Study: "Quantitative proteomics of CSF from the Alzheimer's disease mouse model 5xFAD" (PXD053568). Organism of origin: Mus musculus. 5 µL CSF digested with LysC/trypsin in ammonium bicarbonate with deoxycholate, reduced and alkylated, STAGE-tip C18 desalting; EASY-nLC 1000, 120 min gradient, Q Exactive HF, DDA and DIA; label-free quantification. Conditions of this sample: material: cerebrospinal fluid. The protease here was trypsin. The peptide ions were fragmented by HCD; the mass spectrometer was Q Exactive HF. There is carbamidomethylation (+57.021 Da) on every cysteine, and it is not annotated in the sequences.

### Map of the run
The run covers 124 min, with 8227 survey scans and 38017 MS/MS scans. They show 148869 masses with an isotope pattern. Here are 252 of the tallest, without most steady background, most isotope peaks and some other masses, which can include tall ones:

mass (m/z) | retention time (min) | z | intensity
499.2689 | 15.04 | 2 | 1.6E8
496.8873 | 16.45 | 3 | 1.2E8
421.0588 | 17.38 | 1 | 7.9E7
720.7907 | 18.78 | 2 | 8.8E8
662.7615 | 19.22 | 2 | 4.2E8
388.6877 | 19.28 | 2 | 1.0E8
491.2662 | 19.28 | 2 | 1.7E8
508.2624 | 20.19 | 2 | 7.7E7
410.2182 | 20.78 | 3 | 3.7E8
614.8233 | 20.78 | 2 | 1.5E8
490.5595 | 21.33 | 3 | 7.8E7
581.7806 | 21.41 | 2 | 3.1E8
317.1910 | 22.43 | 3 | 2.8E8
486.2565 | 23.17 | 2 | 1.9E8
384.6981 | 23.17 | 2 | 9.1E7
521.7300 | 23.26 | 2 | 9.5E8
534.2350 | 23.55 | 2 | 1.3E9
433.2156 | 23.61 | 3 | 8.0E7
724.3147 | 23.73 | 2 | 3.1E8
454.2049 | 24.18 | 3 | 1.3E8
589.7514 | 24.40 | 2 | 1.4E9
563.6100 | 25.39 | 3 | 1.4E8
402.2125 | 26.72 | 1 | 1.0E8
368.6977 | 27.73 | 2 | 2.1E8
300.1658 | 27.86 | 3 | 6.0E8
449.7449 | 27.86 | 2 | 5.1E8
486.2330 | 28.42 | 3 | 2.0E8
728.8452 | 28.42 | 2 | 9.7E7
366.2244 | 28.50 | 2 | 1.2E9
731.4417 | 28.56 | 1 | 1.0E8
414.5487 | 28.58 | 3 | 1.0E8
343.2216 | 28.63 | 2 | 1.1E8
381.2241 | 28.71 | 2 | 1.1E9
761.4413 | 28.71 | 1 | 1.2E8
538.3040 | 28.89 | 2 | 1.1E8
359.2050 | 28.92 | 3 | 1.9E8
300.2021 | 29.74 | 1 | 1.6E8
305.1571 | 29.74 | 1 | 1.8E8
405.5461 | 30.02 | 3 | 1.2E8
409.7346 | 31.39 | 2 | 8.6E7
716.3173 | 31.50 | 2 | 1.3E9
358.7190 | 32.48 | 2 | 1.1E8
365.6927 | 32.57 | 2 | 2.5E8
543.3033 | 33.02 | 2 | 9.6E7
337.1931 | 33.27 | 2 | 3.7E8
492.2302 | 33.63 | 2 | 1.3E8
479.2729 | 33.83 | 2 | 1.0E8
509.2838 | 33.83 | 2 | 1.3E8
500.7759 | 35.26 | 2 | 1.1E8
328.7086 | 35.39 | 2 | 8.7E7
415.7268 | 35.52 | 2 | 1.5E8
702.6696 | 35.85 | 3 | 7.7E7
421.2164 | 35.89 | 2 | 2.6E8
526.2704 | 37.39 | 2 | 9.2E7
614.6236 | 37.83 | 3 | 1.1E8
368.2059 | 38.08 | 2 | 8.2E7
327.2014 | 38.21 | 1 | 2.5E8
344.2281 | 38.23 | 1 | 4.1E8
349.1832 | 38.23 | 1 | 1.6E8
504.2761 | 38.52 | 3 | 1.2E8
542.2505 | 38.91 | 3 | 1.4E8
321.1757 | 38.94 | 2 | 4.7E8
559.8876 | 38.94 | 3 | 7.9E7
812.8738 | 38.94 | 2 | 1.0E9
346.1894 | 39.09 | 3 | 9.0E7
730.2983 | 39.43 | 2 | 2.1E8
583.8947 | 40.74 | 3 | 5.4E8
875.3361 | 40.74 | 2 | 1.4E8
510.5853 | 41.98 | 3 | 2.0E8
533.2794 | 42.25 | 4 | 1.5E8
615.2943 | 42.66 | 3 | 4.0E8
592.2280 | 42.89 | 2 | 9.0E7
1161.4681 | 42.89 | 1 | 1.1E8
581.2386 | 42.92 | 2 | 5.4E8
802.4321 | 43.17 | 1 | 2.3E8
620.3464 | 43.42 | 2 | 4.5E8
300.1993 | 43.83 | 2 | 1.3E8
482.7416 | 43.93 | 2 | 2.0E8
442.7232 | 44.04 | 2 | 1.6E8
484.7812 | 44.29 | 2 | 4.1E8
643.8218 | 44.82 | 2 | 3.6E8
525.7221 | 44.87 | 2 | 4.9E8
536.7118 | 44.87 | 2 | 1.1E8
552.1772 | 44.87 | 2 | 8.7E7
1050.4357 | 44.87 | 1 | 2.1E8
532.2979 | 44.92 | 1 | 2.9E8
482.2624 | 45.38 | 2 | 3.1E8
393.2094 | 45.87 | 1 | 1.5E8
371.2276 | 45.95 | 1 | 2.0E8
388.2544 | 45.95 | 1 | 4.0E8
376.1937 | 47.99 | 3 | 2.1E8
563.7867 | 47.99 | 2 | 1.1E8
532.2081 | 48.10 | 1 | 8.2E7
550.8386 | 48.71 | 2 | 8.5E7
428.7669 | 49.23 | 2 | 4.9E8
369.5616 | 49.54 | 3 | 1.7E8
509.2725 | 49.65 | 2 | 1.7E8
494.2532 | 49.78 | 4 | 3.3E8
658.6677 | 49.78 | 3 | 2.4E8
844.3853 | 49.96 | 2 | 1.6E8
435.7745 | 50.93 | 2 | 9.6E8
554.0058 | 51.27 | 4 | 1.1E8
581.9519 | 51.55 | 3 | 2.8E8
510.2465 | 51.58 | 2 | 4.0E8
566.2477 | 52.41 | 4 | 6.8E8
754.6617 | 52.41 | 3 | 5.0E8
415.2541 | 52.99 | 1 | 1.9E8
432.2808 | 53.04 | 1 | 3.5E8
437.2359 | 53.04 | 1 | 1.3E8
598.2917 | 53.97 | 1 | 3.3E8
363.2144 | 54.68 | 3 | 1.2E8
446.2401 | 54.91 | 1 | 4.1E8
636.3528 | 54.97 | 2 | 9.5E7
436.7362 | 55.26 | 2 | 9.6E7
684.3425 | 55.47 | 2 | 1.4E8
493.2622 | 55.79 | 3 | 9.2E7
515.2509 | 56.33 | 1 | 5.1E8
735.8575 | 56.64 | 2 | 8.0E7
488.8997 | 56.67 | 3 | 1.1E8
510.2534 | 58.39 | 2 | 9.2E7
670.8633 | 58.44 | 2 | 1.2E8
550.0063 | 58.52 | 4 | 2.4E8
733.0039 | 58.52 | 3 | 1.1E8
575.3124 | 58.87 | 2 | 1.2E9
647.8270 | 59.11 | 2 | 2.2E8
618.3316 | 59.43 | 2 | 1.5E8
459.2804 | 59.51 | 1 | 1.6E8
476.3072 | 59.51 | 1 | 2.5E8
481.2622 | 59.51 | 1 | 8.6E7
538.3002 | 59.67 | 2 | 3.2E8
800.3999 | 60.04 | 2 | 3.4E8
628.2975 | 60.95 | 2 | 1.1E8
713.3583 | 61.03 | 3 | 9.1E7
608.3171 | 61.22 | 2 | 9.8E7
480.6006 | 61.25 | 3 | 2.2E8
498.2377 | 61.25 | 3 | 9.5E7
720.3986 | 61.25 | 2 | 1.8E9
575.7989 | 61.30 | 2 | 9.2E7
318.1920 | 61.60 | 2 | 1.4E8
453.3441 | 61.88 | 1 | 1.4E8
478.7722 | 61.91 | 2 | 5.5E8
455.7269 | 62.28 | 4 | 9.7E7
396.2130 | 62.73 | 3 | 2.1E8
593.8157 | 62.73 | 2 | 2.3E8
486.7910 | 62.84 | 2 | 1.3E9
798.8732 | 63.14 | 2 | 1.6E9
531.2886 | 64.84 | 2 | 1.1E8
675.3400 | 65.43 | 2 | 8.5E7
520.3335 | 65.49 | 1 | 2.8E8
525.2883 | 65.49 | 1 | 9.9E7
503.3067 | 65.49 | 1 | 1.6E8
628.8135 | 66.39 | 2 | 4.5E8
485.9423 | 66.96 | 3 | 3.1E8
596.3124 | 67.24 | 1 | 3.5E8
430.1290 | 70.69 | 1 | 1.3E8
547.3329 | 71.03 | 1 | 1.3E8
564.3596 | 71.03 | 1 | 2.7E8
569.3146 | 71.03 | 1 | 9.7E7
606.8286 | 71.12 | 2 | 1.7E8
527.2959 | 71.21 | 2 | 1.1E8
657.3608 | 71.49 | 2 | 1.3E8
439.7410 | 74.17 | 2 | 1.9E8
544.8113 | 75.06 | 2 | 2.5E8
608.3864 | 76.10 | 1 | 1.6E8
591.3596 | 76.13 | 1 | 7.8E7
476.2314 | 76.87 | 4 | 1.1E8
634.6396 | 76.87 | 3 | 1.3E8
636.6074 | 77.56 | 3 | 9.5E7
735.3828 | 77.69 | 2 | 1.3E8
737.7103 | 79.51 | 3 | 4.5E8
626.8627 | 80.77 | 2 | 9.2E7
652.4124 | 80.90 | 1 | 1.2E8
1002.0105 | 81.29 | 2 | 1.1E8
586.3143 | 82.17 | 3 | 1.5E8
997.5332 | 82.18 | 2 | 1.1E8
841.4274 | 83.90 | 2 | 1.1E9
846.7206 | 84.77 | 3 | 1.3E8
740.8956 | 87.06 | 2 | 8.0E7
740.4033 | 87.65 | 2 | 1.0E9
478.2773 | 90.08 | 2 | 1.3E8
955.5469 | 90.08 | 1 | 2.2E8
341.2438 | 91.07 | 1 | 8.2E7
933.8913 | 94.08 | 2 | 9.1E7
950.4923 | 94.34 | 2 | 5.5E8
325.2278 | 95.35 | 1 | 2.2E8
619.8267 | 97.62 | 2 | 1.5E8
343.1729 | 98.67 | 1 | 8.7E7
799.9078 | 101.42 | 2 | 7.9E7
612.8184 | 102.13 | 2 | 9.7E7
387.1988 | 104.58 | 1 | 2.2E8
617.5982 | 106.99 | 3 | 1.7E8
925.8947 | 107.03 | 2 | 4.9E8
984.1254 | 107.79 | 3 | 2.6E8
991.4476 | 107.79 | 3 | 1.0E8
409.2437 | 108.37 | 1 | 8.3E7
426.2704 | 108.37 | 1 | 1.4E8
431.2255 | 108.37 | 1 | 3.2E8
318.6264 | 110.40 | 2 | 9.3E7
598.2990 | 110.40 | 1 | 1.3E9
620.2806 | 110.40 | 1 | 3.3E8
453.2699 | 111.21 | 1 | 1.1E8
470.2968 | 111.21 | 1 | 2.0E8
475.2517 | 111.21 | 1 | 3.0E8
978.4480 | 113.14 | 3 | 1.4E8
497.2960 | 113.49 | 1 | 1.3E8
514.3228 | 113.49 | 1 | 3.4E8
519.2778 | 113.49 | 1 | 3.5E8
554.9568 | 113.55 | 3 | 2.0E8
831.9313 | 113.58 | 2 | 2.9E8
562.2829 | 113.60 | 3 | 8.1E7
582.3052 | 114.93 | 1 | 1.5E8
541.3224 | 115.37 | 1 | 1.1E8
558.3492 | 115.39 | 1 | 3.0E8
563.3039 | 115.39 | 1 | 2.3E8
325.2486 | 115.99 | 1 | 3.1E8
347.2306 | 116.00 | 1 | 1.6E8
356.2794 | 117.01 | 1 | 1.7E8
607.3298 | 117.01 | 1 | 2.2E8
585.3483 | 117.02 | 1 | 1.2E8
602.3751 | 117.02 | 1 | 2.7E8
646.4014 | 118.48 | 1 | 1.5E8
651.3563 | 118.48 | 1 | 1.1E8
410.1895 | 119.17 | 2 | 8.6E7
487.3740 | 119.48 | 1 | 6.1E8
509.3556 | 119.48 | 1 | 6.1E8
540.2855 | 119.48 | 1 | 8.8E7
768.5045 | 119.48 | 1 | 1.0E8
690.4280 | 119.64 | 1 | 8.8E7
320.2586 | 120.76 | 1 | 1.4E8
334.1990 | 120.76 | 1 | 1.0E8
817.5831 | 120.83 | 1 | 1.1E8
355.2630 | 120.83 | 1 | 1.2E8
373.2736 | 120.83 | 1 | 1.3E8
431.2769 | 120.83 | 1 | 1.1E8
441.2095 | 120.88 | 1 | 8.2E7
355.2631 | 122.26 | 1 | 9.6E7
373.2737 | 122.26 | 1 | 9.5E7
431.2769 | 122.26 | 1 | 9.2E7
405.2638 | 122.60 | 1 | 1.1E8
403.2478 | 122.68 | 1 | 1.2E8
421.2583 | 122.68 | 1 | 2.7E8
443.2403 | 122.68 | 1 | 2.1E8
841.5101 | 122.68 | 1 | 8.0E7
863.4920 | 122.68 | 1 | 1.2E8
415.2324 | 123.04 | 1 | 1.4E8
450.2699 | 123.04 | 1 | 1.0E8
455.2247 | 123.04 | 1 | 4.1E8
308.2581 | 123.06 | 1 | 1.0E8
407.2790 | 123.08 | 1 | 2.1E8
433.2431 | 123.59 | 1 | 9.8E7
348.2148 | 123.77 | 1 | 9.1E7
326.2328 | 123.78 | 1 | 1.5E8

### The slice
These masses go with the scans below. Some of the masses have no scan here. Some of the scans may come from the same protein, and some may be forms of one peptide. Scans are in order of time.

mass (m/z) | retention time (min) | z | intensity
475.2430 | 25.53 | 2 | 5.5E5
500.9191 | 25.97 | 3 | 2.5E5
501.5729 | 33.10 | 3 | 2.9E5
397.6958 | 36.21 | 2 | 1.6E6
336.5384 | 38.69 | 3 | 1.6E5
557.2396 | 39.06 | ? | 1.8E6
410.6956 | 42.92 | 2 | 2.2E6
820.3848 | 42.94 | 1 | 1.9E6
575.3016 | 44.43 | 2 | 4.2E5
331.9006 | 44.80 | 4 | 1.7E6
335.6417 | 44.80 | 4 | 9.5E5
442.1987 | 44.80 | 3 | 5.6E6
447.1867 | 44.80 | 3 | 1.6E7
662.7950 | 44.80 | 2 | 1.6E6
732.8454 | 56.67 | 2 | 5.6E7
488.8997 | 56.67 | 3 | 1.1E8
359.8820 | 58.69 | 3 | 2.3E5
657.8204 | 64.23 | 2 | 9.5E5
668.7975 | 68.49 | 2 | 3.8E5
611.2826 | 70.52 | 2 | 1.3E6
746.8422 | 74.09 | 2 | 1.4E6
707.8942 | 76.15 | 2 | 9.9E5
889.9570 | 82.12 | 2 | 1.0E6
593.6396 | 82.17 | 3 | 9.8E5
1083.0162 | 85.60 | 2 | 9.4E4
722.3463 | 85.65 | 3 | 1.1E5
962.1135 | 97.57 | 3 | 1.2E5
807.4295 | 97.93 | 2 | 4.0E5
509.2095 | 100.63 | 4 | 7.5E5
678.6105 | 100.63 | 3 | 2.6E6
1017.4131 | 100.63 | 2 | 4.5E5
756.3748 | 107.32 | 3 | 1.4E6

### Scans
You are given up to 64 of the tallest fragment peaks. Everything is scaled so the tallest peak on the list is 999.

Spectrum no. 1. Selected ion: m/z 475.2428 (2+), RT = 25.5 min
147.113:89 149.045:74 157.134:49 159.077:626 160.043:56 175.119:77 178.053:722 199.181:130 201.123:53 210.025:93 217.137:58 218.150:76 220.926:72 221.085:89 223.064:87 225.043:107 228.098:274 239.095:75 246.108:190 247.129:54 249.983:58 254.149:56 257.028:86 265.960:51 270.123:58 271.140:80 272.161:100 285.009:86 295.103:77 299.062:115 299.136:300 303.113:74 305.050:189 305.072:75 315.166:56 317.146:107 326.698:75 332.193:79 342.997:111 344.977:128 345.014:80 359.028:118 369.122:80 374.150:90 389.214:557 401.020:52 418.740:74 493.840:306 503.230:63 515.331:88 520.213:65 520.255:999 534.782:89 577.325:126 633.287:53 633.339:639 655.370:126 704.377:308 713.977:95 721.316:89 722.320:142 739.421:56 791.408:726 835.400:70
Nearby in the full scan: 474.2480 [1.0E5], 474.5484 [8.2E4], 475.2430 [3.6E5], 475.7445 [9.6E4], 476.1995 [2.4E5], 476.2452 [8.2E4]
Fragment annotation: 520.255 (y5) | 791.408 (y8) | 633.339 (y6) | 159.077 (b2) | 389.214 (y4) | 704.377 (y7) | 299.136 (b4-H2O) | 228.098 (b3-H2O) | 246.108 (b3) | 317.146 (b4) | 272.161 (internal-SAI) | 374.150 (internal-MGNA) | 147.113 (y1) | 332.193 (y3) | 218.150 (y2) | 303.113 (internal-MGN) | 503.230 (y5-NH3) | 254.149 (internal-SAI-H2O) | 315.166 (y3-NH3) | 201.123 (y2-NH3)
Leading candidate: SASAIMGNAK (confidence 99%)
Source protein: Hemoglobin subunit beta-1 (Hbb-b1, P02088) (or a close relative)

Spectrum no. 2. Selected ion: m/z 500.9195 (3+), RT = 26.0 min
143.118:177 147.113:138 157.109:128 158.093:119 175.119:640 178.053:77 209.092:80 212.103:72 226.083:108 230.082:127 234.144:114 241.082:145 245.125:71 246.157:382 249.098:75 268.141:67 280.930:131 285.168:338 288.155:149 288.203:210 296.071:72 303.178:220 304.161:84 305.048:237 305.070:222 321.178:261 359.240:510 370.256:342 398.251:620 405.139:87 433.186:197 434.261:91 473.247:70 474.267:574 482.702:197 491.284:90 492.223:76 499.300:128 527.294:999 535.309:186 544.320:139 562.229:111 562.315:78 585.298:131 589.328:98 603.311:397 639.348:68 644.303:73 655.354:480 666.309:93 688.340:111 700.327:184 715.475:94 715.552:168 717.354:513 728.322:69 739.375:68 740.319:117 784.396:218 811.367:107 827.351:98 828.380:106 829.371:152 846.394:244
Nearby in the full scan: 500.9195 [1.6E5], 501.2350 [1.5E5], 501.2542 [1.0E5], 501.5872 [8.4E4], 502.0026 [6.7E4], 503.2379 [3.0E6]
Fragment annotation: 527.294 (b4) | 175.119 (y1) | 398.251 (b3) | 474.267 (y4) | 717.354 (y6) | 359.240 (y3) | 655.354 (b5) | 603.311 (y5) | 246.157 (y2) | 370.256 (a3) | 285.168 (b2) | 846.394 (y7) | 784.396 (b6) | 700.327 (y6-NH3) | 829.371 (y7-NH3) | 585.298 (y5-H2O) | 157.109 (y1-H2O) | 499.300 (a4) | 158.093 (y1-NH3) | 828.380 (y7-H2O) | 268.141 (b2-NH3)
Leading candidate: RQLEQENEDLAR (confidence 99%)
Source protein: Myocilin (Myoc, O70624)

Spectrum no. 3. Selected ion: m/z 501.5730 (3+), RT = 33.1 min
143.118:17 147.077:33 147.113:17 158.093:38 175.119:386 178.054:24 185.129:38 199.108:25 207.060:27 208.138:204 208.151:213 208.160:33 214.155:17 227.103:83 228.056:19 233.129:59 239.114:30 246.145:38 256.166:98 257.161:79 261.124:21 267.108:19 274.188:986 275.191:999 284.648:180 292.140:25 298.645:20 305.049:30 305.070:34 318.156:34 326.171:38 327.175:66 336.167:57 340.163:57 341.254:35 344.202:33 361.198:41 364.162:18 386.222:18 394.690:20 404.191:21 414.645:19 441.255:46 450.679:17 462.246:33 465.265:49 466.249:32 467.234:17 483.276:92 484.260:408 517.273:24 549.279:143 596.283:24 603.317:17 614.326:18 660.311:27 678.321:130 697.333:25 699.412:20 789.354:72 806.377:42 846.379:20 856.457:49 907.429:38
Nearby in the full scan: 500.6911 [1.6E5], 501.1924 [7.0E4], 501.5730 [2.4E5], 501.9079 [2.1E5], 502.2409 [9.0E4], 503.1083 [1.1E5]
Fragment annotation: 175.119 (y1) | 549.279 (y4) | 678.321 (y5) | 789.354 (y6-NH3) | 336.167 (b3) | 340.163 (b6-H2O++) | 806.377 (y6) | 361.198 (y2) | 158.093 (y1-NH3) | 907.429 (y7) | 318.156 (b3-H2O) | 462.246 (y3) | 660.311 (y5-H2O) | 199.108 (b2) | 697.333 (b6) | 596.283 (b5) | 404.191 (b7-H2O++) | 394.690 (y6-H2O++) | 298.645 (b5++)
Leading candidate: PTHPYTQESTWR (confidence 99%)
Source protein: Myocilin (Myoc, O70624)

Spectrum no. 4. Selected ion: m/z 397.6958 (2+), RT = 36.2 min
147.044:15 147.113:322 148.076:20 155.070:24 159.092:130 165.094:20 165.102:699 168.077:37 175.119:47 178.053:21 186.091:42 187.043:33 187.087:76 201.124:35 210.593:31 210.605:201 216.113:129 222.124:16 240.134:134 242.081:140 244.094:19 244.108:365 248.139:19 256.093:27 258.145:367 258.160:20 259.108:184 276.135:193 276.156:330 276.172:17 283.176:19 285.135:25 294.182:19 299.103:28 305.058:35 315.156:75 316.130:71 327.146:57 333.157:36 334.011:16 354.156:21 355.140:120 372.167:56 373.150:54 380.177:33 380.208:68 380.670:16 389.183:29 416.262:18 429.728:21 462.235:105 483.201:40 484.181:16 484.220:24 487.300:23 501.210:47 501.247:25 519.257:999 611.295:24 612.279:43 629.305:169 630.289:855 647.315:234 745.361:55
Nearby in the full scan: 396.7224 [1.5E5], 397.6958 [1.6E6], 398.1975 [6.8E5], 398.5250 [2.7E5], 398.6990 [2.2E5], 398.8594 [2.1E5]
Fragment annotation: 519.257 (y5) | 630.289 (y6-NH3) | 647.315 (y6) | 276.135 (b2) | 259.108 (b2-NH3) | 629.305 (y6-H2O) | 462.235 (y4) | 315.156 (y6-H2O++) | 316.130 (b3-NH3) | 175.119 (y1) | 333.157 (b3) | 389.183 (prec-NH3++) | 501.247 (y5-H2O) | 248.139 (a2)
Leading candidate: FQGAESR (confidence 90%)
Source protein: Myocilin (Myoc, O70624)

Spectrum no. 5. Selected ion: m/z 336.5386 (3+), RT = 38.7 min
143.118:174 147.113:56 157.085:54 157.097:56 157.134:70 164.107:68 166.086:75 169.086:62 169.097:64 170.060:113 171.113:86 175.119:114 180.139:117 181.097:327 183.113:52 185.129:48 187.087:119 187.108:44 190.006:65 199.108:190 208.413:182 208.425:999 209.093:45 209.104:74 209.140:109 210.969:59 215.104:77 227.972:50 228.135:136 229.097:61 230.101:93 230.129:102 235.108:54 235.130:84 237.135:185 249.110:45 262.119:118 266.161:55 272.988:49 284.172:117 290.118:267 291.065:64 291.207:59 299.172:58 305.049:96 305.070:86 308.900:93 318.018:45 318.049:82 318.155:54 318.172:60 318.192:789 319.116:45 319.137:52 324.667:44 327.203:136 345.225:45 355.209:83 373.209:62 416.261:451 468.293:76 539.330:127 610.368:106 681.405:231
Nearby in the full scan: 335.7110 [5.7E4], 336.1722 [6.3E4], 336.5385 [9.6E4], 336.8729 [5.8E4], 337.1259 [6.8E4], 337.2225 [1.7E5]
Fragment annotation: 681.405 (y7) | 143.118 (a2) | 228.135 (b3) | 327.203 (b4) | 539.330 (y5) | 284.172 (y2) | 610.368 (y6) | 171.113 (b2) | 355.209 (y3) | 468.293 (y4) | 147.113 (y1) | 266.161 (y2-H2O)
Leading candidate: VAGVAAALAHK (confidence 99%)
Source protein: a variant or close relative of Hemoglobin subunit beta-1 (Hbb-b1, P02088)

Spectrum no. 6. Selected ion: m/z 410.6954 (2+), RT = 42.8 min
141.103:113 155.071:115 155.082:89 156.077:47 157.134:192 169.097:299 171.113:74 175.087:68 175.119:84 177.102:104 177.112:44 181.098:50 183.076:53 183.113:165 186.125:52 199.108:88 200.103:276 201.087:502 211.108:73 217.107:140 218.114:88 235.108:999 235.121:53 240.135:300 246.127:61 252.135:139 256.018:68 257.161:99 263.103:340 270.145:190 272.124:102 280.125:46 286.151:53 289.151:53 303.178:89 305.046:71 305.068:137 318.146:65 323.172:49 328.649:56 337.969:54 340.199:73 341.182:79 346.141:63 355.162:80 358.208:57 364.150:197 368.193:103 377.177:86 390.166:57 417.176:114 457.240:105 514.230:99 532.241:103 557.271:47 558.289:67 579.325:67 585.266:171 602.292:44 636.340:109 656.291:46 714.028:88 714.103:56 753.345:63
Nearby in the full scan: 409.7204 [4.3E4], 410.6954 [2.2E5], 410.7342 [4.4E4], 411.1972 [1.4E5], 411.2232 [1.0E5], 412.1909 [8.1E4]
Fragment annotation: 235.108 (a2) | 201.087 (y2-NH3) | 263.103 (b2) | 240.135 (internal-PAA) | 200.103 (y2-H2O) | 364.150 (b3) | 270.145 (internal-TPA) | 585.266 (b6-H2O) | 252.135 (internal-TPA-H2O) | 457.240 (y5) | 532.241 (b5) | 368.193 (internal-PAAQ) | 272.124 (y3-NH3) | 514.230 (b5-H2O) | 218.114 (y2) | 341.182 (internal-TPAA) | 558.289 (y6) | 346.141 (b3-H2O) | 289.151 (y3)
Leading candidate: DFTPAAQA (confidence 95%)
Source protein: Hemoglobin subunit beta-1 (Hbb-b1, P02088) (or a close relative)

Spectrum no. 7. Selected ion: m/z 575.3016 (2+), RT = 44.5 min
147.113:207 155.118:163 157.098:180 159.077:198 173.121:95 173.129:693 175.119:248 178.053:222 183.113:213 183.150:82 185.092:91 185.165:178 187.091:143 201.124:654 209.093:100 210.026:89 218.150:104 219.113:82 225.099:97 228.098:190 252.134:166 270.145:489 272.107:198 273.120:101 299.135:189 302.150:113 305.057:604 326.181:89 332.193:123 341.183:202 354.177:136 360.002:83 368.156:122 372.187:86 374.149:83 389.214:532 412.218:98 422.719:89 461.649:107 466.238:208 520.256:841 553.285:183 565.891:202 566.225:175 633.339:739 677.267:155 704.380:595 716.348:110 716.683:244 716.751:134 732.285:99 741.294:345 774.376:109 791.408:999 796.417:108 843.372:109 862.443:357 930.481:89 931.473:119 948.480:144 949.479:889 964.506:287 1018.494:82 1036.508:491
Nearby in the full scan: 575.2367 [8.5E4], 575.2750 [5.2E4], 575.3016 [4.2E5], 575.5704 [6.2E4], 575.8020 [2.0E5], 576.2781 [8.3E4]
Compared with scan 1, the neutral mass is about 200.12 Da heavier. Shared peaks include scan 1's y1, y2, y3, y4, y5, y6, y7 and y8.
Fragment annotation: 791.408 (y8) | 949.479 (y10) | 520.256 (y5) | 633.339 (y6) | 173.129 (a2) | 201.124 (b2) | 704.380 (y7) | 389.214 (y4) | 1036.508 (y11) | 270.145 (b3-H2O) | 862.443 (y9) | 183.113 (b2-H2O) | 466.238 (y10-H2O++) | 147.113 (y1) | 341.183 (b4-H2O) | 159.077 (internal-SA) | 332.193 (y3) | 931.473 (y10-H2O) | 774.376 (y8-NH3) | 218.150 (y2) | 422.719 (y9-H2O++) | 372.187 (y4-NH3) | 374.149 (internal-MGNA) | 1018.494 (y11-H2O)
Leading candidate: LSSASAIMGNAK (confidence 99%)
Source protein: Hemoglobin subunit beta-1 (Hbb-b1, P02088) (or a close relative)

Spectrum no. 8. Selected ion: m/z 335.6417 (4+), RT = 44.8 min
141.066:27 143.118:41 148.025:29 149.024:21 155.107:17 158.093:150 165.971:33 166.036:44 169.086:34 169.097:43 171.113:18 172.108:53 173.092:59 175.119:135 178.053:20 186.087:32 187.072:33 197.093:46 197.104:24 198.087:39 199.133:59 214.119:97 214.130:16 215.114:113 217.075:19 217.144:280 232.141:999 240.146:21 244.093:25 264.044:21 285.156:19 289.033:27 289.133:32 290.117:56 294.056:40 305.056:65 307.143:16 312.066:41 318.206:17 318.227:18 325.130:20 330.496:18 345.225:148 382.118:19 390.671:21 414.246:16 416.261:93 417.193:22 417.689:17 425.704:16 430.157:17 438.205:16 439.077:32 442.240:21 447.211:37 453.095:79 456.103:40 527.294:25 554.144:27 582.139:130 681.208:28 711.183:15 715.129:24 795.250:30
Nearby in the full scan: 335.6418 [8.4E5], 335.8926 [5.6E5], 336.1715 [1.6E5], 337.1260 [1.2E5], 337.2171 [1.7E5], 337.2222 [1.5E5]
Fragment annotation: 232.141 (y2) | 158.093 (y1-NH3) | 345.225 (y3) | 175.119 (y1) | 582.139 (b5) | 215.114 (y2-NH3) | 214.119 (b2) | 416.261 (y4) | 453.095 (b4) | 197.093 (b2-NH3) | 143.118 (internal-LG-CO) | 187.072 (internal-GE) | 186.087 (internal-NA) | 795.250 (b8) | 681.208 (b6) | 554.144 (a5) | 244.093 (internal-GGE) | 527.294 (y5-H2O) | 285.156 (b3) | 171.113 (internal-LG) | 214.130 (y2-H2O)
Leading candidate: VNADEVGGEALGR + an iron(III) ion in place of three protons (+52.911 Da) (site open) (confidence 90%)
Source protein: a variant or close relative of Hemoglobin subunit beta-1 (Hbb-b1, P02088)

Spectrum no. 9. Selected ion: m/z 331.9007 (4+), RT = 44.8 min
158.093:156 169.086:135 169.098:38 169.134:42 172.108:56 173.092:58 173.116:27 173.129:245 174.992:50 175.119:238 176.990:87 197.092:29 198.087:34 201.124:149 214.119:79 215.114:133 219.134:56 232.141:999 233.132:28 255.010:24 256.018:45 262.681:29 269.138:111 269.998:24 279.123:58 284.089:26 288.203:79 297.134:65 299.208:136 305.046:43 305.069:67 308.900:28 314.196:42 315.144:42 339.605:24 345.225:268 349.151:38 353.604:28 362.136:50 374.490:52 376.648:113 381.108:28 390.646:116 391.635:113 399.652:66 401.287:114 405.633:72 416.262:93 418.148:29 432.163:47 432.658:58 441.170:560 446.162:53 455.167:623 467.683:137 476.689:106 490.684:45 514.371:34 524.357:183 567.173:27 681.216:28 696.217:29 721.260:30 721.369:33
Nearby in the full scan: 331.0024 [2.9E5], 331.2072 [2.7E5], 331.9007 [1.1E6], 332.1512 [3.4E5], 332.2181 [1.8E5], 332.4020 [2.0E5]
Relative to scan 8, this peptide measures about 14.96 Da lighter. The peaks in common include that scan's b2, y1, y2, y3 and y4. Shifted by that mass: that scan's b5 to 567.173.
Fragment annotation: 232.141 (y2) | 345.225 (y3) | 175.119 (y1) | 158.093 (y1-NH3) | 215.114 (y2-NH3) | 416.262 (y4) | 214.119 (b2) | 197.092 (b2-NH3) | 381.108 (internal-E[Cation:Ca]VGG) | 567.173 (b5) | 173.116 (y3++)
Leading candidate: VNADEVGGEALGR with a calcium ion in place of two protons (+37.947 Da) (unlocalised) (confidence 90%)
Source protein: a variant or close relative of Hemoglobin subunit beta-1 (Hbb-b1, P02088)

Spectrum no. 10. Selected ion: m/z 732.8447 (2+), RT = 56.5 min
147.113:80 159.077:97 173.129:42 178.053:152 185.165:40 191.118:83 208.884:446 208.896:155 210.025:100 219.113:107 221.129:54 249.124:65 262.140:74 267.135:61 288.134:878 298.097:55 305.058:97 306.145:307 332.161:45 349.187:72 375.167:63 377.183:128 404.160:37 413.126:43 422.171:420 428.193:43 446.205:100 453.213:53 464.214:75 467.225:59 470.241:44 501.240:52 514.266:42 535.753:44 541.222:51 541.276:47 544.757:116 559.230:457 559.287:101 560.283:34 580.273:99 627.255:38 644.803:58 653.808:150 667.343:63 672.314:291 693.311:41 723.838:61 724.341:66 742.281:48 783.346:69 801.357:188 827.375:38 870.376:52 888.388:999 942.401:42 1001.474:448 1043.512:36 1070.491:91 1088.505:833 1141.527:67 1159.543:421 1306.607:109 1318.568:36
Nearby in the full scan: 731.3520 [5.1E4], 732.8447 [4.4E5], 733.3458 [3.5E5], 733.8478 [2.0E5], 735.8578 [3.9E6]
Fragment annotation: 888.388 (y7) | 288.134 (b3-H2O) | 1088.505 (y9) | 559.230 (y4) | 1001.474 (y8) | 1159.543 (y10) | 422.171 (y3) | 306.145 (b3) | 672.314 (y5) | 801.357 (y6) | 653.808 (y11++) | 377.183 (b4) | 544.757 (y9++) | 1306.607 (y11) | 219.113 (internal-FA) | 559.287 (b6-H2O) | 446.205 (b5-H2O) | 580.273 (y10++) | 159.077 (b2) | 1070.491 (y9-H2O) | 191.118 (internal-FA-CO) | 147.113 (y1) | 464.214 (b5) | 262.140 (y2) | 349.187 (a4) | 783.346 (y6-H2O) | 1141.527 (y10-H2O) | 724.341 (prec-H2O++ iso1) | 249.124 (internal-TF) | 723.838 (prec-H2O++) | 467.225 (internal-SELH) | 644.803 (y11-H2O++) | 298.097 (internal-HC) | 221.129 (internal-TF-CO) | 870.376 (y7-H2O) | 501.240 (y8++) | 541.222 (y4-H2O) | 535.753 (y9-H2O++) | 413.126 (internal-HCD) | 404.160 (y3-H2O) | 1318.568 (b12) | 1043.512 (b10)
Leading candidate: GTFASLSELHCDK (confidence 99%)
Source protein: Hemoglobin subunit beta-1 (Hbb-b1, P02088) (or a close relative)

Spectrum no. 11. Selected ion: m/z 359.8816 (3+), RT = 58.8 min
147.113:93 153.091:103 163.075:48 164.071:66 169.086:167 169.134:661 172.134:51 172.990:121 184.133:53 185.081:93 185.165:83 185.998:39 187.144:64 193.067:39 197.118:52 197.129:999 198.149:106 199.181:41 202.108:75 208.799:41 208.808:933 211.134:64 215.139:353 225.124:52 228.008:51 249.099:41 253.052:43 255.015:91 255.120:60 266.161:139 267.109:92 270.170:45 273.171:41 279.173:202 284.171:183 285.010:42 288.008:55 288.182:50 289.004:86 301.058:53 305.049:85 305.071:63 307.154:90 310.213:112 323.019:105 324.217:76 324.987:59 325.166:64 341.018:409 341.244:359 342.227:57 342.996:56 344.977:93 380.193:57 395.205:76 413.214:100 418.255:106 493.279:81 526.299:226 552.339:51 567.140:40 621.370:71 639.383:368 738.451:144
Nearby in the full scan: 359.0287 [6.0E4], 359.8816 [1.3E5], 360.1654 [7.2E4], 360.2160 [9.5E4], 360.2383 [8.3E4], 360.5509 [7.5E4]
Fragment annotation: 639.383 (y5) | 215.139 (a2) | 526.299 (y4) | 279.173 (y7+++) | 284.171 (y2) | 738.451 (y6) | 266.161 (y2-H2O) | 310.213 (internal-IPV) | 418.255 (y7++) | 413.214 (y3) | 147.113 (y1) | 493.279 (internal-ILEH) | 395.205 (y3-H2O) | 621.370 (y5-H2O) | 380.193 (internal-LEH) | 225.124 (b2-H2O) | 552.339 (b5)
Leading candidate: EIPVILEHK (confidence 99%)
Source protein: Desmocollin-3 (Dsc3, P55850), a common contaminant

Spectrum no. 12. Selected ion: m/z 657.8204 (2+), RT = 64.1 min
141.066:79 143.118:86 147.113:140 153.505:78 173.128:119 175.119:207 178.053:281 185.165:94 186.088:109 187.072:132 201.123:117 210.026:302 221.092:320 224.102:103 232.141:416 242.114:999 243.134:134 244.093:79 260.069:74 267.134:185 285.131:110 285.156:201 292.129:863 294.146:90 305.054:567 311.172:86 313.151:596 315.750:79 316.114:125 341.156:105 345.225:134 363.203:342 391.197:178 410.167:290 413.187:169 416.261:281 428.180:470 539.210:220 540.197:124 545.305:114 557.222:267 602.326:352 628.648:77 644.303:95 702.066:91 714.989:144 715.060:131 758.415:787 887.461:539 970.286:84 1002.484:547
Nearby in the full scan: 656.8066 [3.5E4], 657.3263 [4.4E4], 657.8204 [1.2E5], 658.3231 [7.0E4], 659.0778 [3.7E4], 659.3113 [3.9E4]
Relative to scan 9, this peptide measures about 9.95 Da lighter. Recurring here: scan 9's y1, y2, y3 and y4. Shifted by that mass: scan 9's b5 to 557.222.
Fragment annotation: 242.114 (b2) | 758.415 (y8) | 313.151 (b3) | 1002.484 (y10) | 887.461 (y9) | 428.180 (b4) | 232.141 (y2) | 602.326 (y6) | 410.167 (b4-H2O) | 416.261 (y4) | 557.222 (b5) | 539.210 (b5-H2O) | 175.119 (y1) | 285.156 (a3) | 345.225 (y3) | 187.072 (internal-AD) | 316.114 (internal-ADE) | 540.197 (b5-NH3) | 545.305 (y5) | 186.088 (internal-NA) | 224.102 (b2-H2O) | 244.093 (internal-GGE)
Leading candidate: [Formyl]-VNADEVGGEALGR (confidence 90%)
Source protein: a variant or close relative of Hemoglobin subunit beta-1 (Hbb-b1, P02088)

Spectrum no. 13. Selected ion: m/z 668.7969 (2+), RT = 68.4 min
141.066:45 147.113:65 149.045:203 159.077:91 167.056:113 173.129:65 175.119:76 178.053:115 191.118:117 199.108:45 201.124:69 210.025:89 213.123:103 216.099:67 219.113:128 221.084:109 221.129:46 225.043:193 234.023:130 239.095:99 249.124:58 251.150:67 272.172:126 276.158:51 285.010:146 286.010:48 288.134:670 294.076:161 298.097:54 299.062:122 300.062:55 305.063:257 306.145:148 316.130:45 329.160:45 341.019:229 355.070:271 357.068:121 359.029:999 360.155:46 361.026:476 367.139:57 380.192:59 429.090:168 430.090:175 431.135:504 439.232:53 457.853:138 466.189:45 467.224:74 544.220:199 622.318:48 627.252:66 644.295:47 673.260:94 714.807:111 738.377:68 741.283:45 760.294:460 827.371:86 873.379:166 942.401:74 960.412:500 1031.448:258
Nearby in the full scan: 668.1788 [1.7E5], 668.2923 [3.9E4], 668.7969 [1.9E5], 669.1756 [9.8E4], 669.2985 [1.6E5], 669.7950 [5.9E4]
Compared with scan 10, the neutral mass is about 128.10 Da lighter. Recurring here: that scan's b2 and b3. Moved by the same mass: that scan's y3 to 294.076 (y2 here), y4 to 431.135 (y3 here), y5 to 544.220 (y4 here), y6 to 673.260 (y5 here), y7 to 760.294 (y6 here).
Fragment annotation: 288.134 (b3-H2O) | 431.135 (y3) | 960.412 (y8) | 760.294 (y6) | 1031.448 (y9) | 544.220 (y4) | 873.379 (y7) | 294.076 (y2) | 306.145 (b3) | 673.260 (y5) | 159.077 (b2) | 467.224 (internal-SELH) | 942.401 (y8-H2O) | 380.192 (internal-ELH) | 141.066 (b2-H2O)
Leading candidate: GTFASLSELHCD (confidence 99%)
Source protein: Hemoglobin subunit beta-1 (Hbb-b1, P02088) (or a close relative)

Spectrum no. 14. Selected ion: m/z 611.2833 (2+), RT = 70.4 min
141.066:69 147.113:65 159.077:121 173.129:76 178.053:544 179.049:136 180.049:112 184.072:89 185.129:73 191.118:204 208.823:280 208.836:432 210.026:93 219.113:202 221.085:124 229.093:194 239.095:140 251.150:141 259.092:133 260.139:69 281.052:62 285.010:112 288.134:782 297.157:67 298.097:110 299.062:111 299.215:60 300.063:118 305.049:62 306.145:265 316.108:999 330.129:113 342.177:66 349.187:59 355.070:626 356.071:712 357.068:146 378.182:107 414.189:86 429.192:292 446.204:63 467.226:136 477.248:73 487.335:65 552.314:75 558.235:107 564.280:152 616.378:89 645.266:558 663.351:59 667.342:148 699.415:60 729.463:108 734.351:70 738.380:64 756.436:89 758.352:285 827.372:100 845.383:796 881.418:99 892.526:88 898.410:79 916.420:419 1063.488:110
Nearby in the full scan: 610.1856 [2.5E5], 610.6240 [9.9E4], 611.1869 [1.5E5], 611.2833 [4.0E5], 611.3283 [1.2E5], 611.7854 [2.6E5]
Relative to scan 13, the neutral mass is about 115.03 Da lighter. Recurring here: scan 13's b2 and b3. Moved by the same mass: that scan's y2 to 179.049 (y1 here), y3 to 316.108 (y2 here), y4 to 429.192 (y3 here), y5 to 558.235 (y4 here), y6 to 645.266 (y5 here).
Fragment annotation: 316.108 (y2) | 845.383 (y7) | 288.134 (b3-H2O) | 645.266 (y5) | 916.420 (y8) | 429.192 (y3) | 758.352 (y6) | 306.145 (b3) | 191.118 (internal-FA-CO) | 219.113 (internal-FA) | 251.150 (internal-LH) | 179.049 (y1) | 467.226 (internal-SELH) | 159.077 (b2) | 1063.488 (y9) | 298.097 (y2-H2O) | 558.235 (y4) | 827.372 (y7-H2O) | 414.189 (y7-H2O++) | 898.410 (y8-H2O) | 141.066 (b2-H2O) | 446.204 (b5-H2O)
Leading candidate: GTFASLSELHC (confidence 99%)
Source protein: Hemoglobin subunit beta-1 (Hbb-b1, P02088) (or a close relative)

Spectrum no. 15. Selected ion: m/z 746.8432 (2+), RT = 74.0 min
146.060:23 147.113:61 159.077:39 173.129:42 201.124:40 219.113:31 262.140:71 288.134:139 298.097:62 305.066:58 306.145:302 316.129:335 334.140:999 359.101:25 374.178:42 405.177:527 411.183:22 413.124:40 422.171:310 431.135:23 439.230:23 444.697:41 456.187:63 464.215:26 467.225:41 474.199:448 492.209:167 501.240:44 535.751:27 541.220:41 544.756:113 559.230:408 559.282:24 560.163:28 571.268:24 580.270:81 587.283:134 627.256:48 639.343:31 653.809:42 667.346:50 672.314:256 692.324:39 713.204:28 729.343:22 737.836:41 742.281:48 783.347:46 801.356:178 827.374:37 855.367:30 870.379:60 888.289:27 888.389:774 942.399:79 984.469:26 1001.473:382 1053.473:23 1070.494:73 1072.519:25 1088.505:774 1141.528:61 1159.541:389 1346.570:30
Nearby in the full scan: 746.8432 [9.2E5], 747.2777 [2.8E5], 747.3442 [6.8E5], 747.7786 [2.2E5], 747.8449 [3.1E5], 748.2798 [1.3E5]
Compared with scan 10, the neutral mass is about 28.00 Da heavier. The peaks in common include scan 10's y7, y8, y8++, y9, y9++, y10, y10++ and y11++. Shifted by that mass: scan 10's b3 to 334.140, b4 to 405.177, b5 to 492.209, b12 to 1346.570.
Fragment annotation: 334.140 (b3) | 888.389 (y7) | 1088.505 (y9) | 405.177 (b4) | 474.199 (b5-H2O) | 559.230 (y4) | 1159.541 (y10) | 1001.473 (y8) | 316.129 (b3-H2O) | 422.171 (y3) | 306.145 (a3) | 672.314 (y5) | 801.356 (y6) | 492.209 (b5) | 587.283 (b6-H2O) | 544.756 (y9++) | 580.270 (y10++) | 1070.494 (y9-H2O) | 262.140 (y2) | 298.097 (internal-HC) | 147.113 (y1) | 1141.528 (y10-H2O) | 870.379 (y7-H2O) | 783.347 (y6-H2O) | 501.240 (y8++) | 173.129 (internal-SL-CO) | 653.809 (y11++) | 444.697 (y7++) | 467.225 (internal-SELH) | 541.220 (y4-H2O) | 737.836 (prec-H2O++) | 413.124 (internal-HCD) | 201.124 (internal-SL) | 159.077 (a2) | 692.324 (b7) | 219.113 (internal-FA) | 1346.570 (b12) | 535.751 (y9-H2O++) | 464.215 (a5) | 571.268 (y10-H2O++) | 411.183 (internal-LHC)
Leading candidate: [Formyl]-GTFASLSELHCDK (confidence 90%)
Source protein: Hemoglobin subunit beta-1 (Hbb-b1, P02088) (or a close relative)

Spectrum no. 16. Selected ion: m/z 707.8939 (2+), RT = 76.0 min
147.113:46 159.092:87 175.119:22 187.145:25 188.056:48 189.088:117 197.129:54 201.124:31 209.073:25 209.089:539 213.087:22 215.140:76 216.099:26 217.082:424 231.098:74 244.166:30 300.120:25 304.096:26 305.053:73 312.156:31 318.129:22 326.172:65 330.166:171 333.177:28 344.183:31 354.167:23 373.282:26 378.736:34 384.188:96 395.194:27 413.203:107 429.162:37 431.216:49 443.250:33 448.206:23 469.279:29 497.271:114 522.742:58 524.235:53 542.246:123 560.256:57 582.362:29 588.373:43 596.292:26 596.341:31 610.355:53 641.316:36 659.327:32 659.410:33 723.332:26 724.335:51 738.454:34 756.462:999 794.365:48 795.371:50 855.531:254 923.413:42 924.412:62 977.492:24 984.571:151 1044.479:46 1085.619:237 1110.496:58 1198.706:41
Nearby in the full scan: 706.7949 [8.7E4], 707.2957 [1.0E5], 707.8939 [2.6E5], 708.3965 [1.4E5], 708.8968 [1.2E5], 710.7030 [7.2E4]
Fragment annotation: 756.462 (y7) | 217.082 (b2) | 855.531 (y8) | 1085.619 (y10) | 330.166 (b3) | 984.571 (y9) | 542.246 (b5-H2O) | 189.088 (a2) | 497.271 (internal-PASQI) | 413.203 (b4-H2O) | 384.188 (internal-PASQ) | 215.140 (internal-LT) | 231.098 (internal-TE) | 326.172 (internal-EVP) | 560.256 (b5) | 197.129 (internal-VP) | 610.355 (internal-PASQIL) | 431.216 (b4) | 147.113 (y1) | 588.373 (y5) | 1198.706 (y11) | 641.316 (b6-H2O) | 738.454 (y7-H2O) | 378.736 (y7++) | 443.250 (internal-LTEV) | 659.410 (y6) | 659.327 (b6) | 312.156 (b3-H2O) | 344.183 (internal-ELT) | 216.099 (internal-SQ) | 373.282 (y3) | 187.145 (internal-LT-CO) | 213.087 (internal-TE-H2O)
Leading candidate: SELTEVPASQILK (confidence 99%)
Source protein: Myocilin (Myoc, O70624)

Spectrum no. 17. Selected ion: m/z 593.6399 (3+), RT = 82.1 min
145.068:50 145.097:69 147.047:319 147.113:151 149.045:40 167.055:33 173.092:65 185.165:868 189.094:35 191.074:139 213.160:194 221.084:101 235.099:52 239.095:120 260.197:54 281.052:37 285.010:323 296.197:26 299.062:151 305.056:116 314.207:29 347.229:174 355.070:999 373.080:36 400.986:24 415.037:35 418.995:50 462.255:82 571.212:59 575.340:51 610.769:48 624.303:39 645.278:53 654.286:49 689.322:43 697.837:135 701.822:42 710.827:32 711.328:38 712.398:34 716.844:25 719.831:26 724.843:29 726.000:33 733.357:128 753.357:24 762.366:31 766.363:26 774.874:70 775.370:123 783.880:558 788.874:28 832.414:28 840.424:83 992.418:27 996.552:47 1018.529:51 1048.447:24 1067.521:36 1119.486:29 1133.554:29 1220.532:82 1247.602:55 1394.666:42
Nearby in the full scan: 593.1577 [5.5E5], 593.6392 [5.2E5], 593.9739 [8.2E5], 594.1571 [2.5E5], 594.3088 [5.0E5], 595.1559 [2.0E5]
Fragment annotation: 185.165 (a2) | 783.880 (y14++) | 213.160 (b2) | 347.229 (y3) | 147.113 (y1) | 697.837 (y12++) | 733.357 (y13++) | 775.370 (y14-NH3++) | 840.424 (y15++) | 462.255 (y4) | 774.874 (y14-H2O++) | 145.097 (internal-TA-CO) | 173.092 (internal-TA) | 1247.602 (y11) | 260.197 (y2) | 575.340 (y5) | 996.552 (y9) | 689.322 (y12-NH3++) | 1394.666 (y12) | 624.303 (y11++) | 1067.521 (b10) | 712.398 (y6) | 724.843 (y13-NH3++) | 314.207 (b3) | 1133.554 (y10) | 296.197 (b3-H2O) | 716.844 (b13++)
Leading candidate: VITAFNDGLNHLDSLK with a sodium ion in place of a proton (+21.982 Da) (unlocalised) (confidence 90%)
Source protein: Hemoglobin subunit beta-1 (Hbb-b1, P02088) (or a close relative)

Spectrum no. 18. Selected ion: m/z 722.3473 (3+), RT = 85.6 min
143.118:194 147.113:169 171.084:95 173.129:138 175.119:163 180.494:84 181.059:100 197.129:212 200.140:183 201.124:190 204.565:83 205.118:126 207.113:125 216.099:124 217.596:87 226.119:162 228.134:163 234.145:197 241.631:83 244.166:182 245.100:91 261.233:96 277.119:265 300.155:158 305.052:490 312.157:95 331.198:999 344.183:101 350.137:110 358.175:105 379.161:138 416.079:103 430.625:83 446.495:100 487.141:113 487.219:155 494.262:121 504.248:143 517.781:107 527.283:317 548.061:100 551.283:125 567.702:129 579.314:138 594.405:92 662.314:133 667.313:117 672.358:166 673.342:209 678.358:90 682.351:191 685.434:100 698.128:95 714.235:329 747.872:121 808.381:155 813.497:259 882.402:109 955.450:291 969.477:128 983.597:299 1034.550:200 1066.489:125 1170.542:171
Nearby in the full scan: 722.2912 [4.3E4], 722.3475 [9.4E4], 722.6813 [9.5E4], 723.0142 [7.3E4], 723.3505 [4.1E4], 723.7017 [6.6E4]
Fragment annotation: 331.198 (y3) | 955.450 (y8) | 234.145 (y2) | 200.140 (a2) | 1170.542 (y10) | 147.113 (y1) | 228.134 (b2) | 808.381 (y7) | 487.219 (b4-NH3) | 504.248 (b4) | 379.161 (internal-YSQ) | 662.314 (y6-NH3) | 551.283 (y5) | 1066.489 (y9-NH3) | 494.262 (y4) | 667.313 (b5) | 882.402 (b7) | 358.175 (b3-NH3)
Leading candidate: QVFEYSQISQFEQGYPSK (confidence 99%)
Source protein: Myocilin (Myoc, O70624)

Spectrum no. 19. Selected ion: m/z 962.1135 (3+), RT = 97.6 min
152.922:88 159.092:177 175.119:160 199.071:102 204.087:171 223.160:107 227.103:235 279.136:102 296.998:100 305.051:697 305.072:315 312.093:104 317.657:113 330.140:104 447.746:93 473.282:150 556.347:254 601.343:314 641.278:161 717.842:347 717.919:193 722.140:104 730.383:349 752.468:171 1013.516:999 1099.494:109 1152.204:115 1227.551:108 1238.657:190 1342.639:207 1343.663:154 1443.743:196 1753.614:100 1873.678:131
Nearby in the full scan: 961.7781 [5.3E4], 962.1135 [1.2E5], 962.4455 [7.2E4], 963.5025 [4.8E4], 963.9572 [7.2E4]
Fragment annotation: none
Leading candidate: unknown

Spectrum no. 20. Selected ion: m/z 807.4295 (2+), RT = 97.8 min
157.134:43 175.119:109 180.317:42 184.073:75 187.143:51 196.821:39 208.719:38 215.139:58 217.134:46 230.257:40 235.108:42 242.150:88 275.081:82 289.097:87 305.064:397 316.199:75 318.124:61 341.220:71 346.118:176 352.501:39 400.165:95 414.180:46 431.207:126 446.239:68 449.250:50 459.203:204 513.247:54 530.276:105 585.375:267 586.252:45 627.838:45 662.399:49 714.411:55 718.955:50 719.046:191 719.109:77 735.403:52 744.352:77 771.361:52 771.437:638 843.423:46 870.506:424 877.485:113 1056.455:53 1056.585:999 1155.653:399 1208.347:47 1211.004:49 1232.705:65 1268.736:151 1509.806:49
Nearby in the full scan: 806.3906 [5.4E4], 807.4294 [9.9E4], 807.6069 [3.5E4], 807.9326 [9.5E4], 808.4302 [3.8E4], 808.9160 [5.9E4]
Fragment annotation: 1056.585 (y9) | 771.437 (y7) | 870.506 (y8) | 1155.653 (y10) | 585.375 (y5) | 459.203 (b5) | 346.118 (b4) | 1268.736 (y11) | 431.207 (a5) | 175.119 (y1) | 242.150 (internal-GAL) | 289.097 (internal-CGA) | 275.081 (b3) | 744.352 (b7) | 341.220 (internal-GALV) | 318.124 (a4) | 215.139 (internal-TL) | 714.411 (y6) | 187.143 (internal-TL-CO) | 843.423 (b8)
Leading candidate: GCGALVWVGEPVTLR (confidence 99%)
Source protein: Myocilin (Myoc, O70624)

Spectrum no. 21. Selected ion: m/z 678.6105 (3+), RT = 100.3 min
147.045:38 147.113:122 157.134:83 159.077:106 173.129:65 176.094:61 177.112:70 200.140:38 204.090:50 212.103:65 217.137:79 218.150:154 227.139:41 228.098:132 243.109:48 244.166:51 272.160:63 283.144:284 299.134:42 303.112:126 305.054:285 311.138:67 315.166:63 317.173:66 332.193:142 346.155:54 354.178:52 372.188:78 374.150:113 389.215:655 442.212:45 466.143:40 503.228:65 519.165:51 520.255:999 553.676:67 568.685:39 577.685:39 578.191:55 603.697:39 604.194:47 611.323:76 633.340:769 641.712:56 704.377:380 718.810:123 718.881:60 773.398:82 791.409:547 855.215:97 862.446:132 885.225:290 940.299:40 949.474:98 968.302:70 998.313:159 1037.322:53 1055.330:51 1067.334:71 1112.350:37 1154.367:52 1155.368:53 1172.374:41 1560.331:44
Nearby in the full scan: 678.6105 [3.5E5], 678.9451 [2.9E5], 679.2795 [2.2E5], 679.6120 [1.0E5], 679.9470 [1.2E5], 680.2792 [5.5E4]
Compared with scan 7, the neutral mass is about 884.22 Da heavier. Recurring here: scan 7's y3, y4, y5, y6, y7, y8, y9 and y10.
Fragment annotation: 520.255 (y5) | 633.340 (y6) | 389.215 (y4) | 791.409 (y8) | 704.377 (y7) | 885.225 (b7) | 283.144 (a2) | 998.313 (b8) | 218.150 (y2) | 332.193 (y3) | 862.446 (y9) | 303.112 (internal-MGN) | 147.113 (y1) | 374.150 (internal-MGNA) | 159.077 (internal-SA) | 949.474 (y10) | 773.398 (y8-H2O) | 372.188 (y4-NH3) | 1067.334 (b9-H2O) | 311.138 (b2) | 317.173 (y6++) | 503.228 (y5-NH3) | 272.160 (internal-SAI) | 315.166 (y3-NH3) | 1155.368 (b10-H2O iso1) | 1154.367 (b10-H2O) | 243.109 (internal-GNA) | 1172.374 (b10) | 200.140 (y2-H2O)
Leading candidate: YFDSFGDLSSASAIMGNAK with an iron(III) ion in place of three protons (+52.911 Da); the site is not settled (confidence 90%)
Source protein: Hemoglobin subunit beta-1 (Hbb-b1, P02088) (or a close relative)

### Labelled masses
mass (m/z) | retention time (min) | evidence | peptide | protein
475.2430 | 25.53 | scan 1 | SASAIMGNAK | Hbb-b1 (or a close relative)
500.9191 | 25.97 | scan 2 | RQLEQENEDLAR | Myoc
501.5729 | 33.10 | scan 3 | PTHPYTQESTWR | Myoc
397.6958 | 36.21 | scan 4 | FQGAESR | Myoc
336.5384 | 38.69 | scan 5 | VAGVAAALAHK | a variant or close relative of Hbb-b1
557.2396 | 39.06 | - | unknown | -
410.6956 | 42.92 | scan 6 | DFTPAAQA | Hbb-b1 (or a close relative)
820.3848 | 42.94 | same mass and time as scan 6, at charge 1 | DFTPAAQA | Hbb-b1 (or a close relative)
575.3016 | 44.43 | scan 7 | LSSASAIMGNAK | Hbb-b1 (or a close relative)
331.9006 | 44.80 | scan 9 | VNADEVGGEALGR + a calcium ion in place of two protons (+37.947 Da) (site open) | a variant or close relative of Hbb-b1
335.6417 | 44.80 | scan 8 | VNADEVGGEALGR and an iron(III) ion in place of three protons (+52.911 Da), position not fixed by the fragments | a variant or close relative of Hbb-b1
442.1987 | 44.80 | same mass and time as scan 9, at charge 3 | VNADEVGGEALGR + a calcium ion in place of two protons (+37.947 Da) (site open) | a variant or close relative of Hbb-b1
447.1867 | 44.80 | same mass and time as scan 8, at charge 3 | VNADEVGGEALGR with an iron(III) ion in place of three protons (+52.911 Da); the site is not settled | a variant or close relative of Hbb-b1
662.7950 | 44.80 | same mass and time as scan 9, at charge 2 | VNADEVGGEALGR with a calcium ion in place of two protons (+37.947 Da) (unlocalised) | a variant or close relative of Hbb-b1
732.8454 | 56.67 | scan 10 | GTFASLSELHCDK | Hbb-b1 (or a close relative)
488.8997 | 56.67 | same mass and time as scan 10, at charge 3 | GTFASLSELHCDK | Hbb-b1 (or a close relative)
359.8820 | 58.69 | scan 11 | EIPVILEHK | Dsc3, a contaminant
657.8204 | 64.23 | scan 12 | [Formyl]-VNADEVGGEALGR | a variant or close relative of Hbb-b1
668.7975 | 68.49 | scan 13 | GTFASLSELHCD | Hbb-b1 (or a close relative)
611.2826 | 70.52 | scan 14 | GTFASLSELHC | Hbb-b1 (or a close relative)
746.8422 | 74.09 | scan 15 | [Formyl]-GTFASLSELHCDK | Hbb-b1 (or a close relative)
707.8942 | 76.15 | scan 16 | SELTEVPASQILK | Myoc
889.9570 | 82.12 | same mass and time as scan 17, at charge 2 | VITAFNDGLNHLDSLK with a sodium ion in place of a proton (+21.982 Da); the site is not settled | Hbb-b1 (or a close relative)
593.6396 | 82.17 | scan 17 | VITAFNDGLNHLDSLK with a sodium ion in place of a proton (+21.982 Da); the site is not settled | Hbb-b1 (or a close relative)
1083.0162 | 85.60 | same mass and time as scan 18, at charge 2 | QVFEYSQISQFEQGYPSK | Myoc
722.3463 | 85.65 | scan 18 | QVFEYSQISQFEQGYPSK | Myoc
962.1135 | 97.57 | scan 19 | unknown | -
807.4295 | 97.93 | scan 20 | GCGALVWVGEPVTLR | Myoc
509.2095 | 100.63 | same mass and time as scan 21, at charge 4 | YFDSFGDLSSASAIMGNAK, carrying an iron(III) ion in place of three protons (+52.911 Da) at an undetermined site | Hbb-b1 (or a close relative)
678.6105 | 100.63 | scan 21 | YFDSFGDLSSASAIMGNAK + an iron(III) ion in place of three protons (+52.911 Da) (site open) | Hbb-b1 (or a close relative)
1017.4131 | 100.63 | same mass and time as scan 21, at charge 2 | YFDSFGDLSSASAIMGNAK and an iron(III) ion in place of three protons (+52.911 Da), position not fixed by the fragments | Hbb-b1 (or a close relative)
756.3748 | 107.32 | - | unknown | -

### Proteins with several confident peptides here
- Scans 1, 5, 6, 7, 8, 9, 10, 12, 13, 14, 15, 17 and 21: 10 peptides of Hemoglobin subunit beta-1 (Hbb-b1, P02088) or of its close relatives.
- Scans 2, 3, 4, 16, 18 and 20: 6 peptides of Myocilin (Myoc, O70624). These scans cover residues 143-154, 203-215, 230-244, 262-273, 283-300 and 322-328 of its 490 residues.